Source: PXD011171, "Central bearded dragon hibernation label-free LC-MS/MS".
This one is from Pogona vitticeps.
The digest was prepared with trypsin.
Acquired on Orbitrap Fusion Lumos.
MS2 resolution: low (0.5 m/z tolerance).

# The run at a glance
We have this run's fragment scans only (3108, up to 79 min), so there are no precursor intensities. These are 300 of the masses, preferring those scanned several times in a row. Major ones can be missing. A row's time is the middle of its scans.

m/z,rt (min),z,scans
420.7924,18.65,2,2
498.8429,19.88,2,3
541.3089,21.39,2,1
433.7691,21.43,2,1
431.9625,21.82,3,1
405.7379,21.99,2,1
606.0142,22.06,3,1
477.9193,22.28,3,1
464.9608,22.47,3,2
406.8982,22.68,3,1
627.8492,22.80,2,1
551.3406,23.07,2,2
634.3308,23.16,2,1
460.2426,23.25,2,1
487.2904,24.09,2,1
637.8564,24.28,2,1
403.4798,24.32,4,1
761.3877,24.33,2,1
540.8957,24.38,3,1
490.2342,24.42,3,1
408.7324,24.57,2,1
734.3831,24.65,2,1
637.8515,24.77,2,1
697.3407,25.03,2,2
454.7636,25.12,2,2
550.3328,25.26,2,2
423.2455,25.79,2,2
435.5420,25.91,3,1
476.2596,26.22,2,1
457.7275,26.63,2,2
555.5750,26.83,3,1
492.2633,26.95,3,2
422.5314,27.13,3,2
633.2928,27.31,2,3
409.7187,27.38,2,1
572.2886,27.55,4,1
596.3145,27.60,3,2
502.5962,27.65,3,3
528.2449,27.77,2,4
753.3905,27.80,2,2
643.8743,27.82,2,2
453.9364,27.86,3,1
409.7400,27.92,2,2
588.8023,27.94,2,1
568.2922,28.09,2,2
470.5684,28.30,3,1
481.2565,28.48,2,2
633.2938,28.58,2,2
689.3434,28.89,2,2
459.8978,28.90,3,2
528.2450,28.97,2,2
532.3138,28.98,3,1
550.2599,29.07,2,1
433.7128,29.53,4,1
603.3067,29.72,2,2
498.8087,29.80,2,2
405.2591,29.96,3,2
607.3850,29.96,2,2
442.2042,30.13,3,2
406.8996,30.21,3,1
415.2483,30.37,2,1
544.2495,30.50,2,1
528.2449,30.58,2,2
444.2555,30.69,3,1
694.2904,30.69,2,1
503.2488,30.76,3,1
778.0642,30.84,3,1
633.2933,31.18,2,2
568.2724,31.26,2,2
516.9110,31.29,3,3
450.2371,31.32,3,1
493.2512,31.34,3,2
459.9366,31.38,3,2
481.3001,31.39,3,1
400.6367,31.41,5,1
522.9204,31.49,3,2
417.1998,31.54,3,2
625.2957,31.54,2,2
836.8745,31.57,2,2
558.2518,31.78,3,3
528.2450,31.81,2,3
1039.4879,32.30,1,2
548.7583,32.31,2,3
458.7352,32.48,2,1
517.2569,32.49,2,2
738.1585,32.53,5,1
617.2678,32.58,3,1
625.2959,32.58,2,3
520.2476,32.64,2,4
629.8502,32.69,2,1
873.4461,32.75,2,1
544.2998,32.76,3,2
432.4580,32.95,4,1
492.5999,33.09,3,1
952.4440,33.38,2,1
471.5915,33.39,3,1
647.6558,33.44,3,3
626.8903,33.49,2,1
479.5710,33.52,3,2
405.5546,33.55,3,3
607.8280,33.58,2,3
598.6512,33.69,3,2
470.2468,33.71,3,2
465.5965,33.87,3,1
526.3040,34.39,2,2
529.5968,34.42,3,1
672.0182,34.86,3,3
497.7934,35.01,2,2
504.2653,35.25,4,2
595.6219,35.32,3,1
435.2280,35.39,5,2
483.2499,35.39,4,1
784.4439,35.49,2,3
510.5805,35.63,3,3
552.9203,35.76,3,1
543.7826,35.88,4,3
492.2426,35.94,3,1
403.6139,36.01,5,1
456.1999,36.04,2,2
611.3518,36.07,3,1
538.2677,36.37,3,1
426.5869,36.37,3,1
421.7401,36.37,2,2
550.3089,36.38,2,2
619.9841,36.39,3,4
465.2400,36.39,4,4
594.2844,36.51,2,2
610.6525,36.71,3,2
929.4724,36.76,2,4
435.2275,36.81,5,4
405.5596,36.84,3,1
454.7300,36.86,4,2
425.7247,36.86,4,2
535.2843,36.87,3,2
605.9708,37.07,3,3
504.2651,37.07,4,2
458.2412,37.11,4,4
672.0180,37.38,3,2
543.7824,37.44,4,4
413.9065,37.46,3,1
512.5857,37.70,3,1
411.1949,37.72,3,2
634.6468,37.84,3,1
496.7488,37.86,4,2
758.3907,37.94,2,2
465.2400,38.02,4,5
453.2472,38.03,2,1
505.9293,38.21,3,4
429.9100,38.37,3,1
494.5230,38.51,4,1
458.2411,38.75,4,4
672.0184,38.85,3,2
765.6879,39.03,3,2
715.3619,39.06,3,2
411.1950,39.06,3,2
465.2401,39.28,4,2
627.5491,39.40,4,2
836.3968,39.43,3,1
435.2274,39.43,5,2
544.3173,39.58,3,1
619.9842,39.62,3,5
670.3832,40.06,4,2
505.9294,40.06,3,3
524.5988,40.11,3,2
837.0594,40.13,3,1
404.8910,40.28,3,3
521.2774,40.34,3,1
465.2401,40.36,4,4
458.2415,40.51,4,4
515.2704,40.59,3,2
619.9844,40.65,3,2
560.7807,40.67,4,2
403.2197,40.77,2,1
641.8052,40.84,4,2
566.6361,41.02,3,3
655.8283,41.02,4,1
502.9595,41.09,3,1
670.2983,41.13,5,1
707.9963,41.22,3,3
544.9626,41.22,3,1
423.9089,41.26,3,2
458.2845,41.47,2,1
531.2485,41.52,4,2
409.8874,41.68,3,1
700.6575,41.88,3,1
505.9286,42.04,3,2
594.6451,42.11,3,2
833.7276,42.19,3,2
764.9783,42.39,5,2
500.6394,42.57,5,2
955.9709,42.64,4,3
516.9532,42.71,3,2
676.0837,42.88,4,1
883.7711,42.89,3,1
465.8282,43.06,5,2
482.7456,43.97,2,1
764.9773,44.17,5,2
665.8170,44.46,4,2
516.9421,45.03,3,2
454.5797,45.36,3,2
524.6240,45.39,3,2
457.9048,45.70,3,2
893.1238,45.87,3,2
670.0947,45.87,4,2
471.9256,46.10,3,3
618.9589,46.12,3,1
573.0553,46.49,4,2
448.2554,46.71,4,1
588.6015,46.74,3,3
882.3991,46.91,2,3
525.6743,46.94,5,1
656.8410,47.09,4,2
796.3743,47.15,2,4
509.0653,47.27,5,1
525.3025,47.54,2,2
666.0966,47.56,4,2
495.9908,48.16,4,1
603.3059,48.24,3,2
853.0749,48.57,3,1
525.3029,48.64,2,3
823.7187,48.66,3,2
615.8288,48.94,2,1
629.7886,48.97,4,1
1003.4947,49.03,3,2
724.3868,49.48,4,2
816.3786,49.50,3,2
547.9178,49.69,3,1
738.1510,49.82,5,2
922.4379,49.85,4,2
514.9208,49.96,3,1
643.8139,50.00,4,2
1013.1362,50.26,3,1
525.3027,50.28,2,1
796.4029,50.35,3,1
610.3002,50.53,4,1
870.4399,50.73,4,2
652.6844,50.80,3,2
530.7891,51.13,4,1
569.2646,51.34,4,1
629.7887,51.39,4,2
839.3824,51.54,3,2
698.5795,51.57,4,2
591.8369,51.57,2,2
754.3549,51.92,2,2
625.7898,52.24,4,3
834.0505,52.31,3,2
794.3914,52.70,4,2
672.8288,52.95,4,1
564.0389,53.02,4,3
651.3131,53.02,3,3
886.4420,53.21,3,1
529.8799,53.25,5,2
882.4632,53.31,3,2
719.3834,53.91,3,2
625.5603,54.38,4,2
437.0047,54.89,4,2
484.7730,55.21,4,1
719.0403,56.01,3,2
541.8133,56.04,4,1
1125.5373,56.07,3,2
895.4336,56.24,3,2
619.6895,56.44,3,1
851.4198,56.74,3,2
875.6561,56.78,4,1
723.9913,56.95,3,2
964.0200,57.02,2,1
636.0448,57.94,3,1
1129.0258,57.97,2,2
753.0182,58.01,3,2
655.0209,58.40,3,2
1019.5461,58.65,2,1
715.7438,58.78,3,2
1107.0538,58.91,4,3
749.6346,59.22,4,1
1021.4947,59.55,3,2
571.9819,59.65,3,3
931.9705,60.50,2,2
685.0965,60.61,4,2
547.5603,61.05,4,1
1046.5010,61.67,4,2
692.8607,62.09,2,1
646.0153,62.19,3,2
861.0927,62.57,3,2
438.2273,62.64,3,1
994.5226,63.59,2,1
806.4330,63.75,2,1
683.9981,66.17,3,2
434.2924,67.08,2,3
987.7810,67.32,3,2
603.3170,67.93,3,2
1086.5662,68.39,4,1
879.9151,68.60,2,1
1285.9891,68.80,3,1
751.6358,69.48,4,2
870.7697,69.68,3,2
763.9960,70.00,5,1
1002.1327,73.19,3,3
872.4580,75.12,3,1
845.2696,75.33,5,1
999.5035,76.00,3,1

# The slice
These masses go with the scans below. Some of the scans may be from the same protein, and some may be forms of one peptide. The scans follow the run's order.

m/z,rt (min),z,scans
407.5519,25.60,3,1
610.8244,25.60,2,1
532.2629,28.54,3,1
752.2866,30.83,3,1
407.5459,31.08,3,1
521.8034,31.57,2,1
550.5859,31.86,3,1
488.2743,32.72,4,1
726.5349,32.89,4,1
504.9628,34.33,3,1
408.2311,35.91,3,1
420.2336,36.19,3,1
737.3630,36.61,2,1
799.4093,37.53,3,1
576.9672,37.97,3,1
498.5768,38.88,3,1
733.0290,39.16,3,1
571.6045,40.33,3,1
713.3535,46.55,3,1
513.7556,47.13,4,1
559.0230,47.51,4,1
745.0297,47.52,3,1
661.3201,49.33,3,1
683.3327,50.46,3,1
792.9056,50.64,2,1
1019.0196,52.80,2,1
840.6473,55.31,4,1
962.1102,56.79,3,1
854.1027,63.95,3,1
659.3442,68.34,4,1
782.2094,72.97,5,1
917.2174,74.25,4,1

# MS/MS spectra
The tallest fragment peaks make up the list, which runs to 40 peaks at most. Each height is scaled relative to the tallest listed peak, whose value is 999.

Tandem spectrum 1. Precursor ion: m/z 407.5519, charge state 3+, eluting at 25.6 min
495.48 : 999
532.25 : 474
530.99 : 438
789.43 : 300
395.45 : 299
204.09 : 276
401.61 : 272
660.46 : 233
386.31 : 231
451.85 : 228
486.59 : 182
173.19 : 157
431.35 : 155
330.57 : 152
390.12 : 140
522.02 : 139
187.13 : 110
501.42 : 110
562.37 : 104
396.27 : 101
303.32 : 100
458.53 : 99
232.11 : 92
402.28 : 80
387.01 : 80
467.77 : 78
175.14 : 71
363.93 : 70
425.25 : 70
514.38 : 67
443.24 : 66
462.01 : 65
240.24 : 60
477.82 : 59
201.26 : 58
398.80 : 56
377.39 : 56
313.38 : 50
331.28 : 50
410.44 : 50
Explained peaks: 175.14 y1 | 204.09 a2 | 232.11 b2 | 303.32 y2 | 330.57 y8³⁺ or y5²⁺ | 386.31 y6-H2O²⁺ | 395.45 y6²⁺ | 401.61 parent-H2O³⁺ | 431.35 y3 | 451.85 y7²⁺ | 495.48 y8²⁺ | 514.38 y4-H2O | 522.02 y9-H2O²⁺ | 530.99 y9²⁺ | 532.25 y4 | 660.46 y5 | 789.43 y6
Proposed sequence: C(+57.02)ASLEKTKQR
Confidence: 0.99
From: Myosin-4-like (LOC110075078, A0A6J0SZ37)

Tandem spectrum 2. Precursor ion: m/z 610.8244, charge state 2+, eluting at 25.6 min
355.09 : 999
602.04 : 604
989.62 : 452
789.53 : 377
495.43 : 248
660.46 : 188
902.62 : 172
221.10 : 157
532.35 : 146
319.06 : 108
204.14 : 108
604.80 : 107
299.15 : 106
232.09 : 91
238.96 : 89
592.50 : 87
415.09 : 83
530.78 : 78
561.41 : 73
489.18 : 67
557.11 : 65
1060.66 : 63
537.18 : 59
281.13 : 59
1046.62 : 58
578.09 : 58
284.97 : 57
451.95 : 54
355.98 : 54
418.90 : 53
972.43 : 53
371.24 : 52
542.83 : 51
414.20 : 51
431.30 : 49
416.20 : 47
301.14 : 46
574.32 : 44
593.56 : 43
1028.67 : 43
Same neutral mass as scan 1, at another charge and at about the same time. Recurring here: scan 1's b2, y3, y4, y5, y6, y7²⁺, y8²⁺ and y9²⁺.
Explained peaks: 204.14 a2 | 232.09 b2 | 301.14 b3-H2O | 319.06 b3 | 414.20 b4-H2O | 431.30 y3 | 451.95 y7²⁺ | 495.43 y8²⁺ | 530.78 y9²⁺ | 532.35 y4 | 561.41 b5 | 602.04 parent-H2O²⁺ | 660.46 y5 | 789.53 y6 | 902.62 y7 | 989.62 y8 | 1028.67 b9-H2O | 1046.62 b9 | 1060.66 y9
Proposed sequence: C(+57.02)ASLEKTKQR
Confidence: 0.99
From: Myosin-4-like (LOC110075078, A0A6J0SZ37)

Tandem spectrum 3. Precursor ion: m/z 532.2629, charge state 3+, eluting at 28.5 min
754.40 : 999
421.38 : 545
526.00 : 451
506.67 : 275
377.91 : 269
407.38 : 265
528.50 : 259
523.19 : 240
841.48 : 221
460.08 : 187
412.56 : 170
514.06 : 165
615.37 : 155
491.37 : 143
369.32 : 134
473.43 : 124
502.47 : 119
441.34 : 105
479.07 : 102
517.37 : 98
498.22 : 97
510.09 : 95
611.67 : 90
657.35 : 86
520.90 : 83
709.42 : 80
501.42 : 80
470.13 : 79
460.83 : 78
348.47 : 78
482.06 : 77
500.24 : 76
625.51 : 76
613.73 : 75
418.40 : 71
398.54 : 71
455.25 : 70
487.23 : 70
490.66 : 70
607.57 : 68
Explained peaks: 369.32 y3 | 377.91 y6²⁺ | 421.38 b7²⁺ | 501.42 b4 | 526.00 parent-H2O³⁺ | 613.73 b10²⁺ | 615.37 b5 | 657.35 y5 | 754.40 y6 or y12²⁺ | 841.48 b7
Proposed sequence: SERKNPEPQC(+57.02)PPR
Confidence: 0.99
From: Ryanodine receptor 1 (RYR1, A0ABM5ESL8)

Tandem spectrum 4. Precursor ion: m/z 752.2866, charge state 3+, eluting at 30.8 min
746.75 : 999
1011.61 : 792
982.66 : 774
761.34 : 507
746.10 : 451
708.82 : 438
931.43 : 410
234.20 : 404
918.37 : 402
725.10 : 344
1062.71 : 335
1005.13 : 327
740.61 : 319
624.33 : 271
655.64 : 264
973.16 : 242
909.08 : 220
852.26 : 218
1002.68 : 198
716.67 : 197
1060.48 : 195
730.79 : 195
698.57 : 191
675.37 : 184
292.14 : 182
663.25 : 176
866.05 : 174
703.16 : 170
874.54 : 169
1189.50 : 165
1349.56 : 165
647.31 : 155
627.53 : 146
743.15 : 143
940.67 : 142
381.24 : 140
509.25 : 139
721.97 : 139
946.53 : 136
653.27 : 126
Explained peaks: 234.20 y2 | 292.14 b2 | 381.24 y6²⁺ | 509.25 y4 | 624.33 y5 | 655.64 y16³⁺ | 675.37 y11²⁺ | 708.82 y17³⁺ | 730.79 y12-H2O²⁺ | 761.34 y6 | 918.37 y15²⁺ | 931.43 y8 | 982.66 y16²⁺ | 1002.68 b16-H2O²⁺ | 1011.61 b16²⁺ | 1060.48 y9 | 1062.71 y17²⁺ | 1189.50 y10 | 1349.56 y11
Proposed sequence: MC(+57.02)KDQNEC(+57.02)EEGIHDC(+57.02)DSK
Confidence: 0.99
From: Fibrillin-1 isoform X1 (FBN1, A0ABM5EYF8)

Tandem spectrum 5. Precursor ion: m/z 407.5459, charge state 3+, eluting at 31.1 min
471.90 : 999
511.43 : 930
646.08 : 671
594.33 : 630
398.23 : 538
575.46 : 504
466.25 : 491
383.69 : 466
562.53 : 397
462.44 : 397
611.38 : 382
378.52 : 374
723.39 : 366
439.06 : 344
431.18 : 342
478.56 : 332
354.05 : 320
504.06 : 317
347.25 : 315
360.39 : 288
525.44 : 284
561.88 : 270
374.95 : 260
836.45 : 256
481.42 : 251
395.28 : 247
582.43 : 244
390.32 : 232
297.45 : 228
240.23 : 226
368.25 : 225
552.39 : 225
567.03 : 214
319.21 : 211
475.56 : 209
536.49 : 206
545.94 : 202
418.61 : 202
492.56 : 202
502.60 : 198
Explained peaks: 368.25 b4-NH3 | 378.52 b7²⁺ | 418.61 y6²⁺ | 466.25 y3 | 511.43 y8²⁺ | 575.46 y9²⁺ | 594.33 y4 | 723.39 y5 | 836.45 y6
Proposed sequence: AKANLEKMC(+57.02)R
Confidence: 0.99
From: Myosin-4-like (LOC110075078, A0A6J0SZ37)

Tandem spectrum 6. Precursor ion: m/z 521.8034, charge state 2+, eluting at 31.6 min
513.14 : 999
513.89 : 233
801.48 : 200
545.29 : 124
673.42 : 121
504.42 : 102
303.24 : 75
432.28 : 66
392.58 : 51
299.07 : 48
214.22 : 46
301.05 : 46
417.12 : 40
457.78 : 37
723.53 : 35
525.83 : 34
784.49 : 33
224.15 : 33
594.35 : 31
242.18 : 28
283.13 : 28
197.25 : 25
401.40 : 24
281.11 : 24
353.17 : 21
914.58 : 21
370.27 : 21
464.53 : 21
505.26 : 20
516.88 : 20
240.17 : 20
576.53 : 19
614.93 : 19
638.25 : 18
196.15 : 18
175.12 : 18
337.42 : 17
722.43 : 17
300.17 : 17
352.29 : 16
Explained peaks: 175.12 y1 | 214.22 a2 | 224.15 b2-H2O | 242.18 b2 | 303.24 y2 | 353.17 b3-NH3 | 370.27 b3 | 401.40 y6²⁺ | 432.28 y3 | 457.78 y7²⁺ | 513.14 parent-H2O²⁺ | 545.29 y4 | 594.35 b5-NH3 | 673.42 y5 | 722.43 b6-H2O | 723.53 b6-NH3 | 784.49 y6-NH3 | 801.48 y6 | 914.58 y7
Proposed sequence: QLQKLEQR
Confidence: 0.99
From: a variant or close relative of Myosin-4-like (LOC110075078, A0A6J0SZ37)

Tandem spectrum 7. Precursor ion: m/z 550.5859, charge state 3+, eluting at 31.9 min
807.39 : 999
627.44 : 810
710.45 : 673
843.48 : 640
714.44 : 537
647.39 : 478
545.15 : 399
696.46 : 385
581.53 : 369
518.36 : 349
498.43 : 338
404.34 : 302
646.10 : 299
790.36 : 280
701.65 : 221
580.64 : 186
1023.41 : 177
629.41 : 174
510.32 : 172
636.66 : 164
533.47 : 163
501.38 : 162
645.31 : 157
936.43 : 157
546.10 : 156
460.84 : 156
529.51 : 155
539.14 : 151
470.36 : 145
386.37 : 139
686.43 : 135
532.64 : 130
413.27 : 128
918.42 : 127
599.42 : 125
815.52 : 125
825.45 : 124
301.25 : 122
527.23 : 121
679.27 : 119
Explained peaks: 386.37 y3-H2O | 404.34 y3 or y6²⁺ | 413.27 b7-H2O²⁺ | 470.36 a4 | 498.43 b4 | 501.38 y4-NH3 | 518.36 y4 | 599.42 a5 | 627.44 b5 | 629.41 y5-H2O | 647.39 y5 | 696.46 b6-H2O | 714.44 b6 | 790.36 y6-NH3 | 807.39 y6 | 825.45 b7-H2O | 843.48 b7 | 918.42 y7-H2O | 936.43 y7 | 1023.41 y8
Proposed sequence: VRELESEC(+57.02)ENEQK
Confidence: 0.99
From: Myosin-4-like (LOC110075078, A0A6J0SZ37)

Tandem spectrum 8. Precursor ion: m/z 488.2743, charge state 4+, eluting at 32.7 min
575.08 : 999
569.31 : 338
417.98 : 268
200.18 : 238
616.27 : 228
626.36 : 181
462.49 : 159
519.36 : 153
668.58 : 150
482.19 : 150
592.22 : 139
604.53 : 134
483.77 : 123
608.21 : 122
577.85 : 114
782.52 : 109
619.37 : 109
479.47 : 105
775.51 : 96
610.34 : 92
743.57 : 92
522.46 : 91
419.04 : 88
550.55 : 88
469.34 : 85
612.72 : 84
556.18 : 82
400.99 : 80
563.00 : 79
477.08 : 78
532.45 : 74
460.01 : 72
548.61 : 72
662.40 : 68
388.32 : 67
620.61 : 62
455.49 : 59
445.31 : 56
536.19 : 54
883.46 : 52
Explained peaks: -
Proposed sequence: unknown

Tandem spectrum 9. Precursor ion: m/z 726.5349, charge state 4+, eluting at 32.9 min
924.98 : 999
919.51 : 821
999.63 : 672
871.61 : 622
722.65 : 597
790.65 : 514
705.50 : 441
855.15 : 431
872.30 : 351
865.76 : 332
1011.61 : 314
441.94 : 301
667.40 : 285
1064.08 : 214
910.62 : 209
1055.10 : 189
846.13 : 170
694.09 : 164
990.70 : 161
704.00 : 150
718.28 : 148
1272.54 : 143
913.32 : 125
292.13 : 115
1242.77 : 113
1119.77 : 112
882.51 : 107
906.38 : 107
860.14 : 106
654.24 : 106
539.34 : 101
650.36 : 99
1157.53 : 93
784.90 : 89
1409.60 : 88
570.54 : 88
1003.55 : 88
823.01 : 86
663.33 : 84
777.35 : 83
Relative to scan 4, this peptide measures about 648.27 Da heavier. Recurring here: that scan's b2 and b16²⁺. Shifted by that mass, divided by the ion's charge: scan 4's y2 to 882.51 (y7 here), y4 to 1157.53 (y9 here), y5 to 1272.54 (y10 here), y6 to 1409.60 (y11 here), y6²⁺ to 705.50 (y11²⁺ here).
Explained peaks: 292.13 b2 | 441.94 y7²⁺ | 539.34 y4 | 570.54 y14³⁺ | 650.36 y5-NH3 | 663.33 b5 | 667.40 y5 | 705.50 y11²⁺ | 777.35 b6 | 790.65 y13²⁺ or y19³⁺ | 846.13 y14-H2O²⁺ | 855.15 y14²⁺ | 871.61 y21³⁺ | 882.51 y7 | 906.38 b7 | 910.62 y15-H2O²⁺ | 919.51 y15²⁺ | 924.98 y22³⁺ | 999.63 y16²⁺ | 1011.61 b16²⁺ | 1055.10 b17²⁺ or y17-H2O²⁺ | 1064.08 y17²⁺ | 1157.53 y9 | 1242.77 y20²⁺ | 1272.54 y10 | 1409.60 y11
Proposed sequence: MC(+57.02)KDQNEC(+57.02)EEGIHDC(+57.02)DSKQMTC(+57.02)K
Confidence: 0.99
From: Fibrillin-1 isoform X1 (FBN1, A0ABM5EYF8)

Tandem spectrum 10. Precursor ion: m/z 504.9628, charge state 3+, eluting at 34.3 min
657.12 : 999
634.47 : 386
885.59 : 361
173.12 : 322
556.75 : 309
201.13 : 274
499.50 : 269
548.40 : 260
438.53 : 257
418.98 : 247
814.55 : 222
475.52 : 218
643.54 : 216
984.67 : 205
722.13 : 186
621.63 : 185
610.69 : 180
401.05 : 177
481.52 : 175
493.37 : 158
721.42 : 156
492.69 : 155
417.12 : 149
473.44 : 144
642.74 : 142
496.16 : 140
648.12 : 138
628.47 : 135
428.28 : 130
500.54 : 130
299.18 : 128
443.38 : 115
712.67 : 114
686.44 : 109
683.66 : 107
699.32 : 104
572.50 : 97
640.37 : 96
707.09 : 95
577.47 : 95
Explained peaks: 173.12 a2 | 201.13 b2 | 401.05 b4 | 438.53 y13³⁺ | 443.38 y9²⁺ | 473.44 y4 | 481.52 y14³⁺ | 556.75 y11²⁺ | 572.50 y5 | 621.63 y12²⁺ | 628.47 b6 | 634.47 b13²⁺ | 648.12 y13-H2O²⁺ | 657.12 y13²⁺ | 686.44 y6 | 699.32 b7 | 721.42 y14²⁺ | 814.55 y8 | 885.59 y9 | 984.67 y10
Proposed sequence: AEAEKVAGANVKVVK
Confidence: 0.99
From: ATP synthase subunit epsilon, mitochondrial (ATP5F1E, A0A6J0UIW2)

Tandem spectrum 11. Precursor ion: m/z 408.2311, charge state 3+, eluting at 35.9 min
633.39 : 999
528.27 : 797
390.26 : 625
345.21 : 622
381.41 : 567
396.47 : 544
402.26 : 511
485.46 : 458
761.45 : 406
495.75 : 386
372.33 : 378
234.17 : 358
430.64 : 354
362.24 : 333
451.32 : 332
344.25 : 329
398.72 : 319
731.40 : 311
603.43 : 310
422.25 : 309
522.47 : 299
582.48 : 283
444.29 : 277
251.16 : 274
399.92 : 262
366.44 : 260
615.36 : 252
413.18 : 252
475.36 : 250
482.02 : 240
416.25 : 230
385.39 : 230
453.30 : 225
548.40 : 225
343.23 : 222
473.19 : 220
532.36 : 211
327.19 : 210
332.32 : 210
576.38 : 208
Explained peaks: 234.17 y2 | 362.24 y3 | 381.41 y7²⁺ | 402.26 parent-H2O³⁺ | 430.64 y8²⁺ | 444.29 b4-H2O | 475.36 y4 | 576.38 y5 | 633.39 y6 | 761.45 y7
Proposed sequence: QSFVKGTIQSK
Confidence: 0.99
From: a variant or close relative of Myosin-4-like (LOC110075078, A0A6J0SZ37)

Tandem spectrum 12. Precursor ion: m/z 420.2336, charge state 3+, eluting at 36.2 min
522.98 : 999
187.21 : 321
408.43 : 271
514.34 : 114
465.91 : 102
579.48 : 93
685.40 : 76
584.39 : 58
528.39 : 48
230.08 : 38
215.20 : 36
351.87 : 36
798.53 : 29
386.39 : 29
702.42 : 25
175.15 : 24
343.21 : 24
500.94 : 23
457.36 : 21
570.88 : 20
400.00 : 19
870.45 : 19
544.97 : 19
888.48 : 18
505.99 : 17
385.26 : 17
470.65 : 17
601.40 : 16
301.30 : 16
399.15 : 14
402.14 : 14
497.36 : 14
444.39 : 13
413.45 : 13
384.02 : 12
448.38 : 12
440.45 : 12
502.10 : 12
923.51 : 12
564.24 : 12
Explained peaks: 175.15 y1 | 187.21 a2 | 215.20 b2 | 351.87 y6²⁺ | 408.43 y7²⁺ | 465.91 y8²⁺ | 522.98 y9²⁺ | 579.48 y10²⁺ | 584.39 y5-NH3 | 685.40 y6-NH3 | 702.42 y6 | 798.53 y7-NH3
Proposed sequence: TINDLTAQRAR
Confidence: 0.99
From: a variant or close relative of Myosin-4-like (LOC110075078, A0A6J0SZ37)

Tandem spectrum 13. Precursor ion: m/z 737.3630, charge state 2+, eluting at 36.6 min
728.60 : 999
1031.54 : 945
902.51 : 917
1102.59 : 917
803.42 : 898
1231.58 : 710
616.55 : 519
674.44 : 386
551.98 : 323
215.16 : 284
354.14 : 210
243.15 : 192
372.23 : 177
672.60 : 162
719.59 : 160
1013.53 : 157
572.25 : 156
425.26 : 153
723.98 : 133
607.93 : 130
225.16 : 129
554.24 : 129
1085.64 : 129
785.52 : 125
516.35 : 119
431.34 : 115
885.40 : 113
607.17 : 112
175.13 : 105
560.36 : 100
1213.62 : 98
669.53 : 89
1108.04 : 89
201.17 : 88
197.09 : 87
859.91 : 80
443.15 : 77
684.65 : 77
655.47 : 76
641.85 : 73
Explained peaks: 175.13 y1 | 215.16 a2 | 225.16 b2-H2O | 243.15 b2 | 354.14 b3-H2O | 372.23 b3 | 425.26 b4-H2O | 431.34 y3 | 443.15 b4 | 516.35 y8²⁺ | 551.98 y9²⁺ | 554.24 b5-H2O | 560.36 y4 | 572.25 b5 | 616.55 y10²⁺ | 674.44 y5 | 728.60 parent-H2O²⁺ | 803.42 y6 | 885.40 y7-NH3 | 902.51 y7 | 1013.53 y8-H2O | 1031.54 y8 | 1085.64 y9-NH3 | 1102.59 y9 | 1213.62 y10-H2O | 1231.58 y10
Proposed sequence: ELEAEVENEQKR
Confidence: 0.99
From: a variant or close relative of Myosin-4-like (LOC110075078, A0A6J0SZ37)

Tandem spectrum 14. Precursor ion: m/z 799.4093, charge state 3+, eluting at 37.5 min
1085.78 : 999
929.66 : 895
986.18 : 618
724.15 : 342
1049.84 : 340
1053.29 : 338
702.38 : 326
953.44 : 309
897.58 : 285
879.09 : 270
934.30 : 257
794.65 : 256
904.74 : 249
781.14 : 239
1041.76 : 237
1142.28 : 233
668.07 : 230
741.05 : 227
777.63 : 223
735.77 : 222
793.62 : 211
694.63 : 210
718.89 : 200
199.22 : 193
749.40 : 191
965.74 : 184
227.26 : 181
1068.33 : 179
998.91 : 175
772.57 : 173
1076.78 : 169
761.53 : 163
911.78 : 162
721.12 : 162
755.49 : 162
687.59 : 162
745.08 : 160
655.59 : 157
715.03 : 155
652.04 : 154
Explained peaks: 199.22 a2 | 227.26 b2 | 702.38 y6 | 724.15 y19³⁺ | 735.77 y12²⁺ | 793.62 parent-H2O³⁺ | 879.09 y15²⁺ | 929.66 y16²⁺ | 986.18 y17²⁺ | 1049.84 y18²⁺ | 1085.78 y19²⁺ | 1142.28 y20²⁺
Proposed sequence: ILAQITGTEHM(+15.99)KEPEPDNTKK
Confidence: 0.90
From: PDZ and LIM domain protein 5 isoform X1 (PDLIM5, A0ABM5GK33)

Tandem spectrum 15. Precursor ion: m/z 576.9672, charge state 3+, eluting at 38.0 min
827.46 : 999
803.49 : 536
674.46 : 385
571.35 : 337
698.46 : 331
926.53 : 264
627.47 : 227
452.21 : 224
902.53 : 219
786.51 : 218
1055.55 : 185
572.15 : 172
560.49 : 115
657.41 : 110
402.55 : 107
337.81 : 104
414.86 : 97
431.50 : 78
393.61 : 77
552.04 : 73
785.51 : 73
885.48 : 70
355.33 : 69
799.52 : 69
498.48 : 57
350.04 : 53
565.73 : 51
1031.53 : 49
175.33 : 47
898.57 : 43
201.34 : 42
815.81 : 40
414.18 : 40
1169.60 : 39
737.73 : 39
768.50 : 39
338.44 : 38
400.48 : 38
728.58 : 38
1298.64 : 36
Against scan 13, this peptide measures about 255.17 Da heavier. Recurring here: scan 13's y1, y3, y4, y5, y6, y7, y8 and y9²⁺. Moved by the same mass: scan 13's b2 to 498.48 (b4 here), b3 to 627.47 (b5 here), b4 to 698.46 (b6 here), b5 to 827.46 (b7 here).
Explained peaks: 175.33 y1 | 337.81 y5²⁺ | 350.04 b6²⁺ | 402.55 y6²⁺ | 431.50 y3 | 452.21 y7²⁺ | 498.48 b4 | 552.04 y9²⁺ | 560.49 y4 | 571.35 parent-H2O³⁺ | 627.47 b5 | 657.41 y5-NH3 | 674.46 y5 | 698.46 b6 | 728.58 y12-H2O²⁺ | 737.73 y12²⁺ | 785.51 y6-H2O | 786.51 y6-NH3 | 803.49 y6 | 815.81 y13²⁺ | 827.46 b7 | 885.48 y7-NH3 | 902.53 y7 | 926.53 b8 | 1031.53 y8 | 1055.55 b9 | 1169.60 b10 | 1298.64 b11
Proposed sequence: VRELEAEVENEQKR
Confidence: 0.99
From: a variant or close relative of Myosin-4-like (LOC110075078, A0A6J0SZ37)

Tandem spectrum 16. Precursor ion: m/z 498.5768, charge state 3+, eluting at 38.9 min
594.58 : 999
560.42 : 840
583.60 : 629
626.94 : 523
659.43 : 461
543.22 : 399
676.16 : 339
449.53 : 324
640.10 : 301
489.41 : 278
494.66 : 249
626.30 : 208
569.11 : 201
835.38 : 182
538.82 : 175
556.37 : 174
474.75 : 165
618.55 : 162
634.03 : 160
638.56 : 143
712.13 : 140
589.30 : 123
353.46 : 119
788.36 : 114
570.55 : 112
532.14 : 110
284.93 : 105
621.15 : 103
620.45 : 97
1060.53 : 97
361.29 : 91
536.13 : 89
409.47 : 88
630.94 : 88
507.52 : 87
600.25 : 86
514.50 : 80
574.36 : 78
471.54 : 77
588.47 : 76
Explained peaks: 361.29 y2 | 409.47 b8-H2O²⁺ | 471.54 y3-H2O | 489.41 y3 | 560.42 y4 | 594.58 y10²⁺ | 638.56 y11²⁺ | 659.43 y5 | 712.13 y12²⁺ | 788.36 y6 | 835.38 b8 | 1060.53 y9
Proposed sequence: AM(+15.99)SKANSEVAQWR
Confidence: 0.99
From: Myosin-4-like (LOC110075078, A0A6J0SZ37)

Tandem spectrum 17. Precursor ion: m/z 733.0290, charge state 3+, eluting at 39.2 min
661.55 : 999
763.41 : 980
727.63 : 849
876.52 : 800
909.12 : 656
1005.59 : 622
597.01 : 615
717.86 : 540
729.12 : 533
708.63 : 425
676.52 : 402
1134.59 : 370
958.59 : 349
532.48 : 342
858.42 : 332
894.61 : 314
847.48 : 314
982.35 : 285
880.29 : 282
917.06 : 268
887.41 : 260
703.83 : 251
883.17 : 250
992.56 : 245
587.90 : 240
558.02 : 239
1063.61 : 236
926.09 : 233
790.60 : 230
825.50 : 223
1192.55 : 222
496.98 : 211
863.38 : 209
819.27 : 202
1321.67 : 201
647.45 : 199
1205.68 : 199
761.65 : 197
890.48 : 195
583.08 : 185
Explained peaks: 496.98 b8²⁺ | 532.48 b9²⁺ | 587.90 b10-H2O²⁺ | 597.01 b10²⁺ | 647.45 b5 | 661.55 b11²⁺ | 676.52 y6 | 717.86 b12²⁺ | 761.65 b13²⁺ | 763.41 y7 | 863.38 b7 | 876.52 y8 | 917.06 b16-H2O²⁺ | 926.09 b16²⁺ | 982.35 y17²⁺ or b17²⁺ | 992.56 b8 | 1005.59 y9 | 1063.61 b9 or y18²⁺ | 1134.59 y10 | 1192.55 b10 | 1205.68 y11 | 1321.67 b11
Proposed sequence: AYKRQSEEAEELSNTNLSK
Confidence: 0.99
From: Myosin-4-like (LOC110075078, A0A6J0SZ37)

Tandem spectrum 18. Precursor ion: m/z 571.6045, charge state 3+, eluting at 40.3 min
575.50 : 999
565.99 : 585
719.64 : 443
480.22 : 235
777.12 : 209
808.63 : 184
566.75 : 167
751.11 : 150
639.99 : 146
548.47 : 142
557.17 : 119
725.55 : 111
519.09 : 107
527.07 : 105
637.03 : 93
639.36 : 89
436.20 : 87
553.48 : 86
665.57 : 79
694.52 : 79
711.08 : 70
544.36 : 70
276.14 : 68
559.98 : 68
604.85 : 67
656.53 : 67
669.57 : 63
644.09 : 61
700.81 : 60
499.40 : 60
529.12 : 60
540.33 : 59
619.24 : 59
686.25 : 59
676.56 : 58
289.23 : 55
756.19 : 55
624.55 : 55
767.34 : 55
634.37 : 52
Explained peaks: 276.14 b2 | 436.20 b3 | 480.22 y12³⁺ | 519.09 b8²⁺ | 527.07 y9²⁺ | 565.99 parent-H2O³⁺ | 575.50 y10²⁺ | 639.36 y11²⁺ | 676.56 y6 | 719.64 y12²⁺ | 777.12 y13²⁺
Proposed sequence: C(+57.02)DC(+57.02)KPGYRFTPVGR
Confidence: 0.99
From: Fibrillin-1 isoform X1 (FBN1, A0ABM5EYF8)

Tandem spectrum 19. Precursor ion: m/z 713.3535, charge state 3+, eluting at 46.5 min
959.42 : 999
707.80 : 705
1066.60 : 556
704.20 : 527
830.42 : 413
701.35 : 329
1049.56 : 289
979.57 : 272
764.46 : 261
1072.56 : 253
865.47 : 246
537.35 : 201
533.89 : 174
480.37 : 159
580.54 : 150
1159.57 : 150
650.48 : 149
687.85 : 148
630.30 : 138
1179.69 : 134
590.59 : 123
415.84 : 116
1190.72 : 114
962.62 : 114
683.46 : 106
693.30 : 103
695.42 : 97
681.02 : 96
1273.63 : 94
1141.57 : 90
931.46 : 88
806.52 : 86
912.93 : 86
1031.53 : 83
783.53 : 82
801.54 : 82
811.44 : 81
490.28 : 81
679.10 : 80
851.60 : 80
Explained peaks: 415.84 b7²⁺ | 480.37 b8²⁺ | 490.28 y8²⁺ | 533.89 y9²⁺ | 537.35 y4 | 580.54 b10²⁺ | 590.59 y10²⁺ | 630.30 b5 | 650.48 y5 | 687.85 b12²⁺ | 701.35 b6 | 764.46 y6 | 801.54 b14²⁺ | 830.42 b7 | 865.47 y7 | 931.46 a8 | 959.42 b8 | 979.57 y8 | 1049.56 y9-NH3 | 1066.60 y9 | 1072.56 b9 | 1141.57 b10-H2O | 1159.57 b10 | 1179.69 y10 | 1273.63 b11
Proposed sequence: RQSEEAEELSNTNLSKFR
Confidence: 0.99
From: Myosin-4-like (LOC110075078, A0A6J0SZ37)

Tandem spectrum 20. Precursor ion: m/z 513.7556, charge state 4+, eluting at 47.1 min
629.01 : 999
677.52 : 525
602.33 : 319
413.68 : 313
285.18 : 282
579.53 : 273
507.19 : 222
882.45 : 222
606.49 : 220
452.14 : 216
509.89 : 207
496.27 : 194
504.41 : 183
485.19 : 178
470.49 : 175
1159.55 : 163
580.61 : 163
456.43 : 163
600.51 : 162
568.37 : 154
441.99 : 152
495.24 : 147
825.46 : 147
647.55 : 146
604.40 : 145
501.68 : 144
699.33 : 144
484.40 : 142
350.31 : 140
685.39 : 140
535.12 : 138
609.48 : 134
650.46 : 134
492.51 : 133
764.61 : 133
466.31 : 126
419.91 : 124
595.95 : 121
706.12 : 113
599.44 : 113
Explained peaks: 285.18 y2-H2O | 350.31 b6²⁺ | 413.68 y6²⁺ or y11-H2O³⁺ | 419.91 y11³⁺ | 441.99 y7²⁺ | 452.14 y12³⁺ | 466.31 y3 | 484.40 y13³⁺ | 495.24 b10-H2O²⁺ | 504.41 b10²⁺ | 602.33 b5 | 629.01 y11²⁺ | 677.52 y12²⁺ | 699.33 b6 | 825.46 y6 | 882.45 y7 | 1159.55 y10
Proposed sequence: VKQDMPPPGGYGPFDYKR
Confidence: 0.90
From: NADH dehydrogenase [ubiquinone] 1 alpha subcomplex subunit 13 (NDUFA13, A0A6J0VGU9)

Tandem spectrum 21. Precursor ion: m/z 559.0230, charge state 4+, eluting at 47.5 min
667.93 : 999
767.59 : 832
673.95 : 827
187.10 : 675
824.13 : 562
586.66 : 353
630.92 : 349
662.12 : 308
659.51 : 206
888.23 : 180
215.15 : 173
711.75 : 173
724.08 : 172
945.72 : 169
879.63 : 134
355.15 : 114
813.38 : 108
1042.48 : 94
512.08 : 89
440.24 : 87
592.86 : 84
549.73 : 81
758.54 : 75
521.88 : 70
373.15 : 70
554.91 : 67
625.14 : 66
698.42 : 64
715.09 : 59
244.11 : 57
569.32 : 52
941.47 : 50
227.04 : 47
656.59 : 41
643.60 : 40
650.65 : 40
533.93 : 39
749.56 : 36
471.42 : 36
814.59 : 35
Explained peaks: 187.10 a2 | 215.15 b2 | 440.24 y3 | 471.42 y7²⁺ | 512.08 y12³⁺ | 521.88 y8²⁺ | 549.73 y13³⁺ or b14-H2O³⁺ | 630.92 y15³⁺ | 659.51 y10²⁺ | 673.95 y16³⁺ | 698.42 y5 | 711.75 y17³⁺ | 724.08 y11²⁺ | 758.54 y12-H2O²⁺ | 767.59 y12²⁺ | 813.38 y6 | 824.13 y13²⁺ | 888.23 y14²⁺ | 941.47 y7 | 945.72 y15²⁺ | 1042.48 y8
Proposed sequence: TLEDQLSEFKTKDEEHQR
Confidence: 0.99
From: Myosin-4-like (LOC110075078, A0A6J0SZ37)

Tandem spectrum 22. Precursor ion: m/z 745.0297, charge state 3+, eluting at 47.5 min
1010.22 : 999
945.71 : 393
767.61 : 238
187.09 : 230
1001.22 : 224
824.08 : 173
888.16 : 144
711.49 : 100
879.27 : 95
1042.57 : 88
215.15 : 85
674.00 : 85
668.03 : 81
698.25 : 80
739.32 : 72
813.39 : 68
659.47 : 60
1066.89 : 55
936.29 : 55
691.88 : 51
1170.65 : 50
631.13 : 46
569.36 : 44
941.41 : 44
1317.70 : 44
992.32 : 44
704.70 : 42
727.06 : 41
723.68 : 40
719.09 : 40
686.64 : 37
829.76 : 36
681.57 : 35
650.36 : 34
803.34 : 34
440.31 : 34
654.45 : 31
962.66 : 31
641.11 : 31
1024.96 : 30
Same neutral mass as scan 21, at another charge and at about the same time. The peaks in common include that scan's y6, y7, y8, y10²⁺, y12²⁺, y14²⁺, y15²⁺ and y16³⁺.
Explained peaks: 187.09 a2 | 215.15 b2 | 440.31 y3 | 569.36 y4 | 650.36 y10-H2O²⁺ | 659.47 y10²⁺ | 668.03 y16-H2O³⁺ or y16-NH3³⁺ | 674.00 y16³⁺ | 698.25 y5 | 739.32 parent-H2O³⁺ | 767.61 y12²⁺ | 813.39 y6 | 824.08 y13²⁺ or b14-H2O²⁺ | 879.27 y14-H2O²⁺ or y14-NH3²⁺ | 888.16 y14²⁺ | 941.41 y7 | 945.71 y15²⁺ | 1001.22 y16-H2O²⁺ | 1010.22 y16²⁺ | 1042.57 y8 | 1170.65 y9 | 1317.70 y10
Proposed sequence: TLEDQLSEFKTKDEEHQR
Confidence: 0.99
From: Myosin-4-like (LOC110075078, A0A6J0SZ37)

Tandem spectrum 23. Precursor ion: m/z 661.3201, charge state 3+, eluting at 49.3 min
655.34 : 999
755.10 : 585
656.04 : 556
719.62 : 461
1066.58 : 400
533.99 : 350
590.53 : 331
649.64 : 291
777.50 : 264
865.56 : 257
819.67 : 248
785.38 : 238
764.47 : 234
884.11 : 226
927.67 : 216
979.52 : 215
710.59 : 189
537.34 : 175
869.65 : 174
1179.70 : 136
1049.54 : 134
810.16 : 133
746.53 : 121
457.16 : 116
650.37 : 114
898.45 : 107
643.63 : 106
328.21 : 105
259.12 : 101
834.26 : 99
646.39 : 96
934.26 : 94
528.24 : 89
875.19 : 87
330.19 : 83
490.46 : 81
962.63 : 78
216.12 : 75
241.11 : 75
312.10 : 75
Relative to scan 19, this peptide measures about 156.10 Da lighter. The peaks in common include that scan's y6, y7, y8, y8²⁺, y9, y9²⁺, y10 and y10²⁺.
Explained peaks: 216.12 b2 | 328.21 b3-NH3 | 457.16 b4-NH3 | 490.46 y8²⁺ | 528.24 b5-NH3 | 533.99 y9²⁺ | 537.34 y4 | 590.53 y10²⁺ | 650.37 y5 | 710.59 y12-H2O²⁺ | 719.62 y12²⁺ | 755.10 y13²⁺ | 764.47 y6 | 785.38 b7-H2O | 819.67 y14²⁺ | 865.56 y7 | 875.19 y15-H2O²⁺ | 884.11 y15²⁺ | 898.45 b8-H2O | 927.67 y16²⁺ | 962.63 y8-NH3 | 979.52 y8 | 1049.54 y9-NH3 | 1066.58 y9 | 1179.70 y10
Proposed sequence: QSEEAEELSNTNLSKFR
Confidence: 0.99
From: Myosin-4-like (LOC110075078, A0A6J0SZ37)

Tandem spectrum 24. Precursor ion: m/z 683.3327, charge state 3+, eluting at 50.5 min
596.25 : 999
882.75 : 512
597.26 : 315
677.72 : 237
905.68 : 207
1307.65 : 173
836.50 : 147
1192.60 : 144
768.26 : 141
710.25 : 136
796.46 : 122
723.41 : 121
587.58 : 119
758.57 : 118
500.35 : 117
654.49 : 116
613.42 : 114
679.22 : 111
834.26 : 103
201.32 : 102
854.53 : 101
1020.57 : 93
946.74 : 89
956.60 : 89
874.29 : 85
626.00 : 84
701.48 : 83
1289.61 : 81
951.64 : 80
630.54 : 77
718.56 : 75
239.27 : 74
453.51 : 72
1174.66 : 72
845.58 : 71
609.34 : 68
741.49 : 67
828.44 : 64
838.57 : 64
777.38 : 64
Explained peaks: 239.27 b2 | 453.51 y7²⁺ | 500.35 b4 | 613.42 b5 | 630.54 y5 | 654.49 y11²⁺ | 677.72 parent-H2O³⁺ | 710.25 b12²⁺ | 718.56 y12²⁺ | 723.41 b6-H2O | 741.49 b6 | 758.57 y6 | 828.44 a7 | 836.50 b14-H2O²⁺ | 838.57 b7-H2O | 845.58 b14²⁺ | 905.68 y7 or y15²⁺ | 951.64 b16²⁺ | 1020.57 y8 | 1174.66 y10-H2O | 1192.60 y10 | 1307.65 y11
Proposed sequence: HTFNIQDGDDFQDRVLK
Confidence: 0.99
From: Thioredoxin, mitochondrial isoform X1 (TXN2, A0ABM5GEU5)

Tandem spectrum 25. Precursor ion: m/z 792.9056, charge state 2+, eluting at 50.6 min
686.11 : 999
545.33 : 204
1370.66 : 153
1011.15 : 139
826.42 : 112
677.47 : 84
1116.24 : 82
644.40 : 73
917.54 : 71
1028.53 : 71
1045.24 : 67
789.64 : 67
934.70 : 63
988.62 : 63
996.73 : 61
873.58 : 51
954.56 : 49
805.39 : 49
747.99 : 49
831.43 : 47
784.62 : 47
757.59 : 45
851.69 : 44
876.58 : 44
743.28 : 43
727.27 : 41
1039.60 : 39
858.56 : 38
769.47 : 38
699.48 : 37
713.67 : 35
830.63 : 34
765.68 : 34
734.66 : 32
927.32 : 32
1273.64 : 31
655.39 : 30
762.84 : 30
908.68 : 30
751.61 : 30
Explained peaks: 545.33 y4 | 644.40 y5 | 686.11 y12²⁺ | 757.59 y6 | 917.54 y7 | 1028.53 y8-NH3 | 1273.64 y11 | 1370.66 y12
Proposed sequence: TLPGGNQC(+57.02)IVPIC(+57.02)R
Confidence: 0.99
From: Fibrillin-1 isoform X1 (FBN1, A0ABM5EYF8)

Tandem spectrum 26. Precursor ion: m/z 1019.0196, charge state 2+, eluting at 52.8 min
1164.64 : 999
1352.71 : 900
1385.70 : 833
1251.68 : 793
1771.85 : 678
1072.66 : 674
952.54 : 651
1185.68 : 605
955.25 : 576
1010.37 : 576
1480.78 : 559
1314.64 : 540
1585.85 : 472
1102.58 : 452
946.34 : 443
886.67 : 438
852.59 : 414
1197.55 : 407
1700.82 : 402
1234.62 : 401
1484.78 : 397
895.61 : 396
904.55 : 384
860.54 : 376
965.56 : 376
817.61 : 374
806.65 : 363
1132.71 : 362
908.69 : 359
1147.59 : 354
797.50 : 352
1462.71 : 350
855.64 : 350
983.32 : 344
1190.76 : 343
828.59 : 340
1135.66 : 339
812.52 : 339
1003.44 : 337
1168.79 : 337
Explained peaks: 852.59 b8 | 886.67 y7 or y16²⁺ | 955.25 y17²⁺ | 965.56 b9 | 1010.37 parent-H2O²⁺ | 1072.66 y9 | 1185.68 y10 | 1314.64 y11 | 1385.70 y12 | 1484.78 y13 | 1585.85 y14 | 1700.82 y15 | 1771.85 y16
Proposed sequence: KHADTVAELGEQIDNLQR
Confidence: 0.99
From: a variant or close relative of Myosin-4-like (LOC110075078, A0A6J0SZ37)

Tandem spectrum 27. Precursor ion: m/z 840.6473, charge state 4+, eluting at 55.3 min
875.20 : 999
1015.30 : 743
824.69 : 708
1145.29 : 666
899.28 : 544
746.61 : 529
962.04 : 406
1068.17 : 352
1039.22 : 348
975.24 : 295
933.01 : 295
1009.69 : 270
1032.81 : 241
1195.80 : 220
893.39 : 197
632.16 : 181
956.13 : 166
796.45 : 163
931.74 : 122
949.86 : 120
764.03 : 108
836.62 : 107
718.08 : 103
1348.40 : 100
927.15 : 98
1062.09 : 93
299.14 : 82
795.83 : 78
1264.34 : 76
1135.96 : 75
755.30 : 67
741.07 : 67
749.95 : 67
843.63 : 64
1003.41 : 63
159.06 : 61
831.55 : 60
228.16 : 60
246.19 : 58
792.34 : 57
Explained peaks: 159.06 b2 | 228.16 b3-H2O | 246.19 b3 | 299.14 b4-H2O | 632.16 y11²⁺ | 718.08 y13²⁺ | 746.61 y14²⁺ | 749.95 b15²⁺ | 764.03 y22³⁺ | 795.83 y15²⁺ | 824.69 y16²⁺ | 875.20 y17²⁺ | 899.28 y26³⁺ | 931.74 y18²⁺ | 933.01 y27³⁺ | 956.13 y28-H2O³⁺ or y28-NH3³⁺ | 962.04 y28³⁺ | 975.24 y19²⁺ | 1015.30 y29³⁺ | 1032.81 y20²⁺ | 1039.22 y30³⁺ | 1062.09 y31-H2O³⁺ | 1068.17 y31³⁺ | 1135.96 y22-H2O²⁺ | 1145.29 y22²⁺ | 1195.80 y23²⁺ | 1264.34 y24²⁺ | 1348.40 y26²⁺
Proposed sequence: SASAC(+57.02)STPAHTPQDSLTGVGGDVQEAFAQGTRR
Confidence: 0.99
From: Dystrobrevin alpha isoform X1 (DTNA, A0ABM5GBH8)

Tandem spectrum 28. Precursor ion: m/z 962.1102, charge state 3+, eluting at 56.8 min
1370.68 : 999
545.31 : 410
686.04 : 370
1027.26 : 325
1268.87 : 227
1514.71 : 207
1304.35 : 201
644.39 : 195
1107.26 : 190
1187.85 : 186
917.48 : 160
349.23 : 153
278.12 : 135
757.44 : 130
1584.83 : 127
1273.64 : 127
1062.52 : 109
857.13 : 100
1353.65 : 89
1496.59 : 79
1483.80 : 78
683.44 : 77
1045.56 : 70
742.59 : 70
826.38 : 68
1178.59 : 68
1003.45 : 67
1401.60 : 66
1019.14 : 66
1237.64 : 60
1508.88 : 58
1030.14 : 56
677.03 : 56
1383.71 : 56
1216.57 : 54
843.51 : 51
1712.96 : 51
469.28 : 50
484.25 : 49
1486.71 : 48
Relative to scan 25, the neutral mass is about 1299.51 Da heavier. The peaks in common include scan 25's y4, y5, y6, y7, y11, y12 and y12²⁺.
Explained peaks: 278.12 b2 | 349.23 b3 | 484.25 a4 | 545.31 y4 | 644.39 y5 | 677.03 y12-H2O²⁺ | 686.04 y12²⁺ | 742.59 y13²⁺ | 757.44 y6 | 857.13 y15²⁺ | 917.48 y7 | 1027.26 y18²⁺ | 1045.56 y8 | 1107.26 y19²⁺ | 1216.57 y10 | 1268.87 y21²⁺ | 1273.64 y11 | 1304.35 y22²⁺ | 1353.65 y12-NH3 | 1370.68 y12 | 1383.71 b11-H2O | 1401.60 b11 | 1483.80 y13 | 1486.71 a12 | 1496.59 b12-H2O | 1514.71 b12 | 1584.83 y14 | 1712.96 y15
Proposed sequence: YNAYC(+57.02)C(+57.02)PGWKTLPGGNQC(+57.02)IVPIC(+57.02)R
Confidence: 0.99
From: Fibrillin-1 isoform X1 (FBN1, A0ABM5EYF8)

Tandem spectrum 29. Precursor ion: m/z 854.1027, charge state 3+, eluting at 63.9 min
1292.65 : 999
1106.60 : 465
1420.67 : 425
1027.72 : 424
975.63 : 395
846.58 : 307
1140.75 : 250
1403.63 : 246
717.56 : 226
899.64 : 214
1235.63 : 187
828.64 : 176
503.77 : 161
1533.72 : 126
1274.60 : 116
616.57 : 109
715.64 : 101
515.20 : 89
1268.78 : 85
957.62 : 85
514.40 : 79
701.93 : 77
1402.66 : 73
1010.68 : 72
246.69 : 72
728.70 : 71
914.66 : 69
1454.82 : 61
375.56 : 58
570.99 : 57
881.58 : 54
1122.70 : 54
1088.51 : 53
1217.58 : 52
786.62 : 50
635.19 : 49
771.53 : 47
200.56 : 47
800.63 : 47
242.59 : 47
Explained peaks: 514.40 b9²⁺ | 570.99 b10²⁺ | 616.57 y5 | 635.19 b11²⁺ | 701.93 y12-H2O²⁺ | 715.64 b6 | 717.56 y6 | 800.63 a7 | 828.64 b7 | 846.58 y7 | 881.58 b8-H2O | 899.64 b8 | 914.66 y16-H2O²⁺ | 957.62 y8-H2O | 975.63 y8 | 1010.68 b9-NH3 | 1027.72 b9 | 1106.60 y9 | 1122.70 b10-H2O | 1140.75 b10 | 1217.58 y10-H2O | 1235.63 y10 | 1268.78 b11 | 1274.60 y11-H2O | 1292.65 y11 | 1402.66 y12-H2O | 1403.63 y12-NH3 | 1420.67 y12 | 1454.82 b13 | 1533.72 y13
Proposed sequence: KKLETDIAQIQGEMEETIQEAR
Confidence: 0.99
From: a variant or close relative of Myosin-4-like (LOC110075078, A0A6J0SZ37)

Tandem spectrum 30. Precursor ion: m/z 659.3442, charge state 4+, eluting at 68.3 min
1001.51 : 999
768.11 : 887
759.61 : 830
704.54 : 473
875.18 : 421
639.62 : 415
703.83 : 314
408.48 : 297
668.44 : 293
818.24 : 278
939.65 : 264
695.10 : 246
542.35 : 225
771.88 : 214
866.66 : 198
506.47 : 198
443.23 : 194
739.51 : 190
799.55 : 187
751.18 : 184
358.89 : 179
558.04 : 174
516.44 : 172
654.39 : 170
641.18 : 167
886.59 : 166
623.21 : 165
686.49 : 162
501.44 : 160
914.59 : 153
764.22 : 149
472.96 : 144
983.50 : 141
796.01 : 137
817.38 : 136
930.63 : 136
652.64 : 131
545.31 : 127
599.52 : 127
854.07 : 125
Explained peaks: 443.23 b4 | 501.44 y8²⁺ or b10²⁺ | 542.35 b5 | 558.04 y9²⁺ | 639.62 y10²⁺ | 668.44 y5 | 686.49 b7 | 703.83 y11²⁺ | 739.51 b8-H2O | 768.11 y12²⁺ | 817.38 b15²⁺ or y13²⁺ | 875.18 y14²⁺ | 886.59 b9 | 914.59 y7 | 930.63 y15-H2O²⁺ | 939.65 y15²⁺ | 983.50 b10-H2O or y8-H2O | 1001.51 b10 or y8
Proposed sequence: VPFVVGSAEDVQEYLSFVQKHQK
Confidence: 0.99
From: Fructose-1,6-bisphosphatase isozyme 2 (LOC110085542, A0A6J0UN65)

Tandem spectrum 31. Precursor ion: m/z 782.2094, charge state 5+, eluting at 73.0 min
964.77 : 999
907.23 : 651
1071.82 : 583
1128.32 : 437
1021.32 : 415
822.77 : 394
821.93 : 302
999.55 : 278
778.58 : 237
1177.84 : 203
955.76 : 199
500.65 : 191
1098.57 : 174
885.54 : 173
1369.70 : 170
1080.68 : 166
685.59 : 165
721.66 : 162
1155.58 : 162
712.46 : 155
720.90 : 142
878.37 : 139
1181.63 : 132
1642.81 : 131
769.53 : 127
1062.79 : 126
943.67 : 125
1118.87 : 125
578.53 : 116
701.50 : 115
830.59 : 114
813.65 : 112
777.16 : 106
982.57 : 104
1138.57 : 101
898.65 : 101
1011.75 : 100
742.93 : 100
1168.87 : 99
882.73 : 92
Explained peaks: 578.53 b13²⁺ | 685.59 y12²⁺ | 701.50 y6 | 720.90 b16²⁺ | 742.93 y13²⁺ | 821.93 y15²⁺ | 830.59 y7 | 878.37 y16²⁺ | 885.54 b10 | 907.23 y17²⁺ | 943.67 y8 | 964.77 y18²⁺ | 999.55 b11 | 1021.32 y19²⁺ | 1071.82 y20²⁺ | 1080.68 y9 | 1098.57 b12 | 1128.32 y21²⁺ | 1138.57 b13-NH3 | 1155.58 b13 | 1177.84 y22²⁺ | 1181.63 y10 | 1369.70 y12 | 1642.81 y15
Proposed sequence: LSDGGKAANANVGIGDIVLTIDGISADGMTHLEAQNKIK
Confidence: 0.99
From: PDZ and LIM domain protein 5 isoform X1 (PDLIM5, A0ABM5GK33)

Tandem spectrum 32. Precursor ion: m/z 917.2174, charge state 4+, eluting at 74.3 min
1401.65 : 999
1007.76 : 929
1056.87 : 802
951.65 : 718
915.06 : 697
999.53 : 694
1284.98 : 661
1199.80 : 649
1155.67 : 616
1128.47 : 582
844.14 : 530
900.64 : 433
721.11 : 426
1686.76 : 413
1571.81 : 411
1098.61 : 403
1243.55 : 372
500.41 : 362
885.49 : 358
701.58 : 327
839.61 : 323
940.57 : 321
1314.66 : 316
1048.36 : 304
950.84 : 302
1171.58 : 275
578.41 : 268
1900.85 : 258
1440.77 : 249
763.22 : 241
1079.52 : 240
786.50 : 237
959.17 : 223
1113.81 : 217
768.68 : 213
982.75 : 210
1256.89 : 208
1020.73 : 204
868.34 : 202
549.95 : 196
Against scan 31, this peptide measures about 241.17 Da lighter. The peaks in common include that scan's b10, b11, b12, b13, b13²⁺ and b16²⁺. Shifted by that mass, divided by the ion's charge: scan 31's y9 to 839.61 (y7 here), y10 to 940.57 (y8 here), y12 to 1128.47 (y10 here), y15 to 1401.65 (y13 here), y15²⁺ to 701.58 (y13²⁺ here).
Explained peaks: 500.41 b11²⁺ | 549.95 b12²⁺ | 578.41 b13²⁺ | 701.58 y13²⁺ | 721.11 b16²⁺ | 768.68 b17-H2O²⁺ | 786.50 a9 or y15²⁺ | 839.61 y7 | 844.14 y16²⁺ | 885.49 b10 | 900.64 y17²⁺ | 940.57 y8 | 950.84 y18²⁺ | 999.53 b11 | 1007.76 y19²⁺ | 1020.73 b32-H2O³⁺ | 1048.36 b22²⁺ | 1056.87 y20²⁺ | 1079.52 y32³⁺ | 1098.61 b12 | 1113.81 y21²⁺ | 1128.47 y10 | 1155.67 b13 | 1171.58 y22²⁺ | 1199.80 y23²⁺ | 1243.55 y11 | 1284.98 y25²⁺ | 1314.66 y12 | 1401.65 y13 | 1440.77 b16 | 1571.81 y15 | 1686.76 y16 | 1900.85 y18
Proposed sequence: LSDGGKAANANVGIGDIVLTIDGISADGMTHLEAQNK
Confidence: 0.99
From: PDZ and LIM domain protein 5 isoform X1 (PDLIM5, A0ABM5GK33)

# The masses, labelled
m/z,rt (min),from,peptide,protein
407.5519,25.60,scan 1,C(+57.02)ASLEKTKQR,Myosin-4-like (A0A6J0SZ37)
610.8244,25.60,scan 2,C(+57.02)ASLEKTKQR,Myosin-4-like (A0A6J0SZ37)
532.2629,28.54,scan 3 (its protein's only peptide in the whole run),SERKNPEPQC(+57.02)PPR,RYR1 (rests on one peptide)
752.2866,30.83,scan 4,MC(+57.02)KDQNEC(+57.02)EEGIHDC(+57.02)DSK,FBN1
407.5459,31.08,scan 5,AKANLEKMC(+57.02)R,Myosin-4-like (A0A6J0SZ37)
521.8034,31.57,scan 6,QLQKLEQR,a variant or close relative of Myosin-4-like (A0A6J0SZ37)
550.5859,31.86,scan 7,VRELESEC(+57.02)ENEQK,Myosin-4-like (A0A6J0SZ37)
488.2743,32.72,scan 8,not assigned,-
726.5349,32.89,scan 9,MC(+57.02)KDQNEC(+57.02)EEGIHDC(+57.02)DSKQMTC(+57.02)K,FBN1
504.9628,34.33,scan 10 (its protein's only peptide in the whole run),AEAEKVAGANVKVVK,ATP5F1E (rests on one peptide)
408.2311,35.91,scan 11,QSFVKGTIQSK,a variant or close relative of Myosin-4-like (A0A6J0SZ37)
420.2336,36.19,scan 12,TINDLTAQRAR,a variant or close relative of Myosin-4-like (A0A6J0SZ37)
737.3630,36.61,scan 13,ELEAEVENEQKR,a variant or close relative of Myosin-4-like (A0A6J0SZ37)
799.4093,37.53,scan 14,ILAQITGTEHM(+15.99)KEPEPDNTKK,PDLIM5
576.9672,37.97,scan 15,VRELEAEVENEQKR,a variant or close relative of Myosin-4-like (A0A6J0SZ37)
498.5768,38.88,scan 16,AM(+15.99)SKANSEVAQWR,Myosin-4-like (A0A6J0SZ37)
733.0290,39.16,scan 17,AYKRQSEEAEELSNTNLSK,Myosin-4-like (A0A6J0SZ37)
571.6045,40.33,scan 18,C(+57.02)DC(+57.02)KPGYRFTPVGR,FBN1
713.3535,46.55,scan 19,RQSEEAEELSNTNLSKFR,Myosin-4-like (A0A6J0SZ37)
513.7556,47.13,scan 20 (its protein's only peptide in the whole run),VKQDMPPPGGYGPFDYKR,NDUFA13 (rests on one peptide)
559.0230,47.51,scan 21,TLEDQLSEFKTKDEEHQR,Myosin-4-like (A0A6J0SZ37)
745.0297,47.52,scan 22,TLEDQLSEFKTKDEEHQR,Myosin-4-like (A0A6J0SZ37)
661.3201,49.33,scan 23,QSEEAEELSNTNLSKFR,Myosin-4-like (A0A6J0SZ37)
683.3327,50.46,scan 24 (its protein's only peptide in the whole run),HTFNIQDGDDFQDRVLK,TXN2 (rests on one peptide)
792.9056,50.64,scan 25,TLPGGNQC(+57.02)IVPIC(+57.02)R,FBN1
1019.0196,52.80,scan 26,KHADTVAELGEQIDNLQR,a variant or close relative of Myosin-4-like (A0A6J0SZ37)
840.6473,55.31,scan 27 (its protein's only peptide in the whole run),SASAC(+57.02)STPAHTPQDSLTGVGGDVQEAFAQGTRR,DTNA (rests on one peptide)
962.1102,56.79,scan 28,YNAYC(+57.02)C(+57.02)PGWKTLPGGNQC(+57.02)IVPIC(+57.02)R,FBN1
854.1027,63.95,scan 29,KKLETDIAQIQGEMEETIQEAR,a variant or close relative of Myosin-4-like (A0A6J0SZ37)
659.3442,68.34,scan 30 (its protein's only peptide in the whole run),VPFVVGSAEDVQEYLSFVQKHQK,"Fructose-1,6-bisphosphatase isozyme 2 (A0A6J0UN65) (rests on one peptide)"
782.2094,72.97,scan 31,LSDGGKAANANVGIGDIVLTIDGISADGMTHLEAQNKIK,PDLIM5
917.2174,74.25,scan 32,LSDGGKAANANVGIGDIVLTIDGISADGMTHLEAQNK,PDLIM5

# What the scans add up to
- Scans 1, 2, 5, 6, 7, 11, 12, 13, 15, 16, 17, 19, 21, 22, 23, 26 and 29: 15 peptides of Myosin-4-like (LOC110075078, A0A6J0SZ37) or of its close relatives.
- Scans 4, 9, 18, 25 and 28: 5 peptides of Fibrillin-1 isoform X1 (FBN1, A0ABM5EYF8). These scans cover residues 114-137, 1882-1895 and 2293-2315 of its 2921 residues.
- Scans 14, 31 and 32: 3 peptides of PDZ and LIM domain protein 5 isoform X1 (PDLIM5, A0ABM5GK33). These scans cover residues 33-71 and 303-323 of its 899 residues.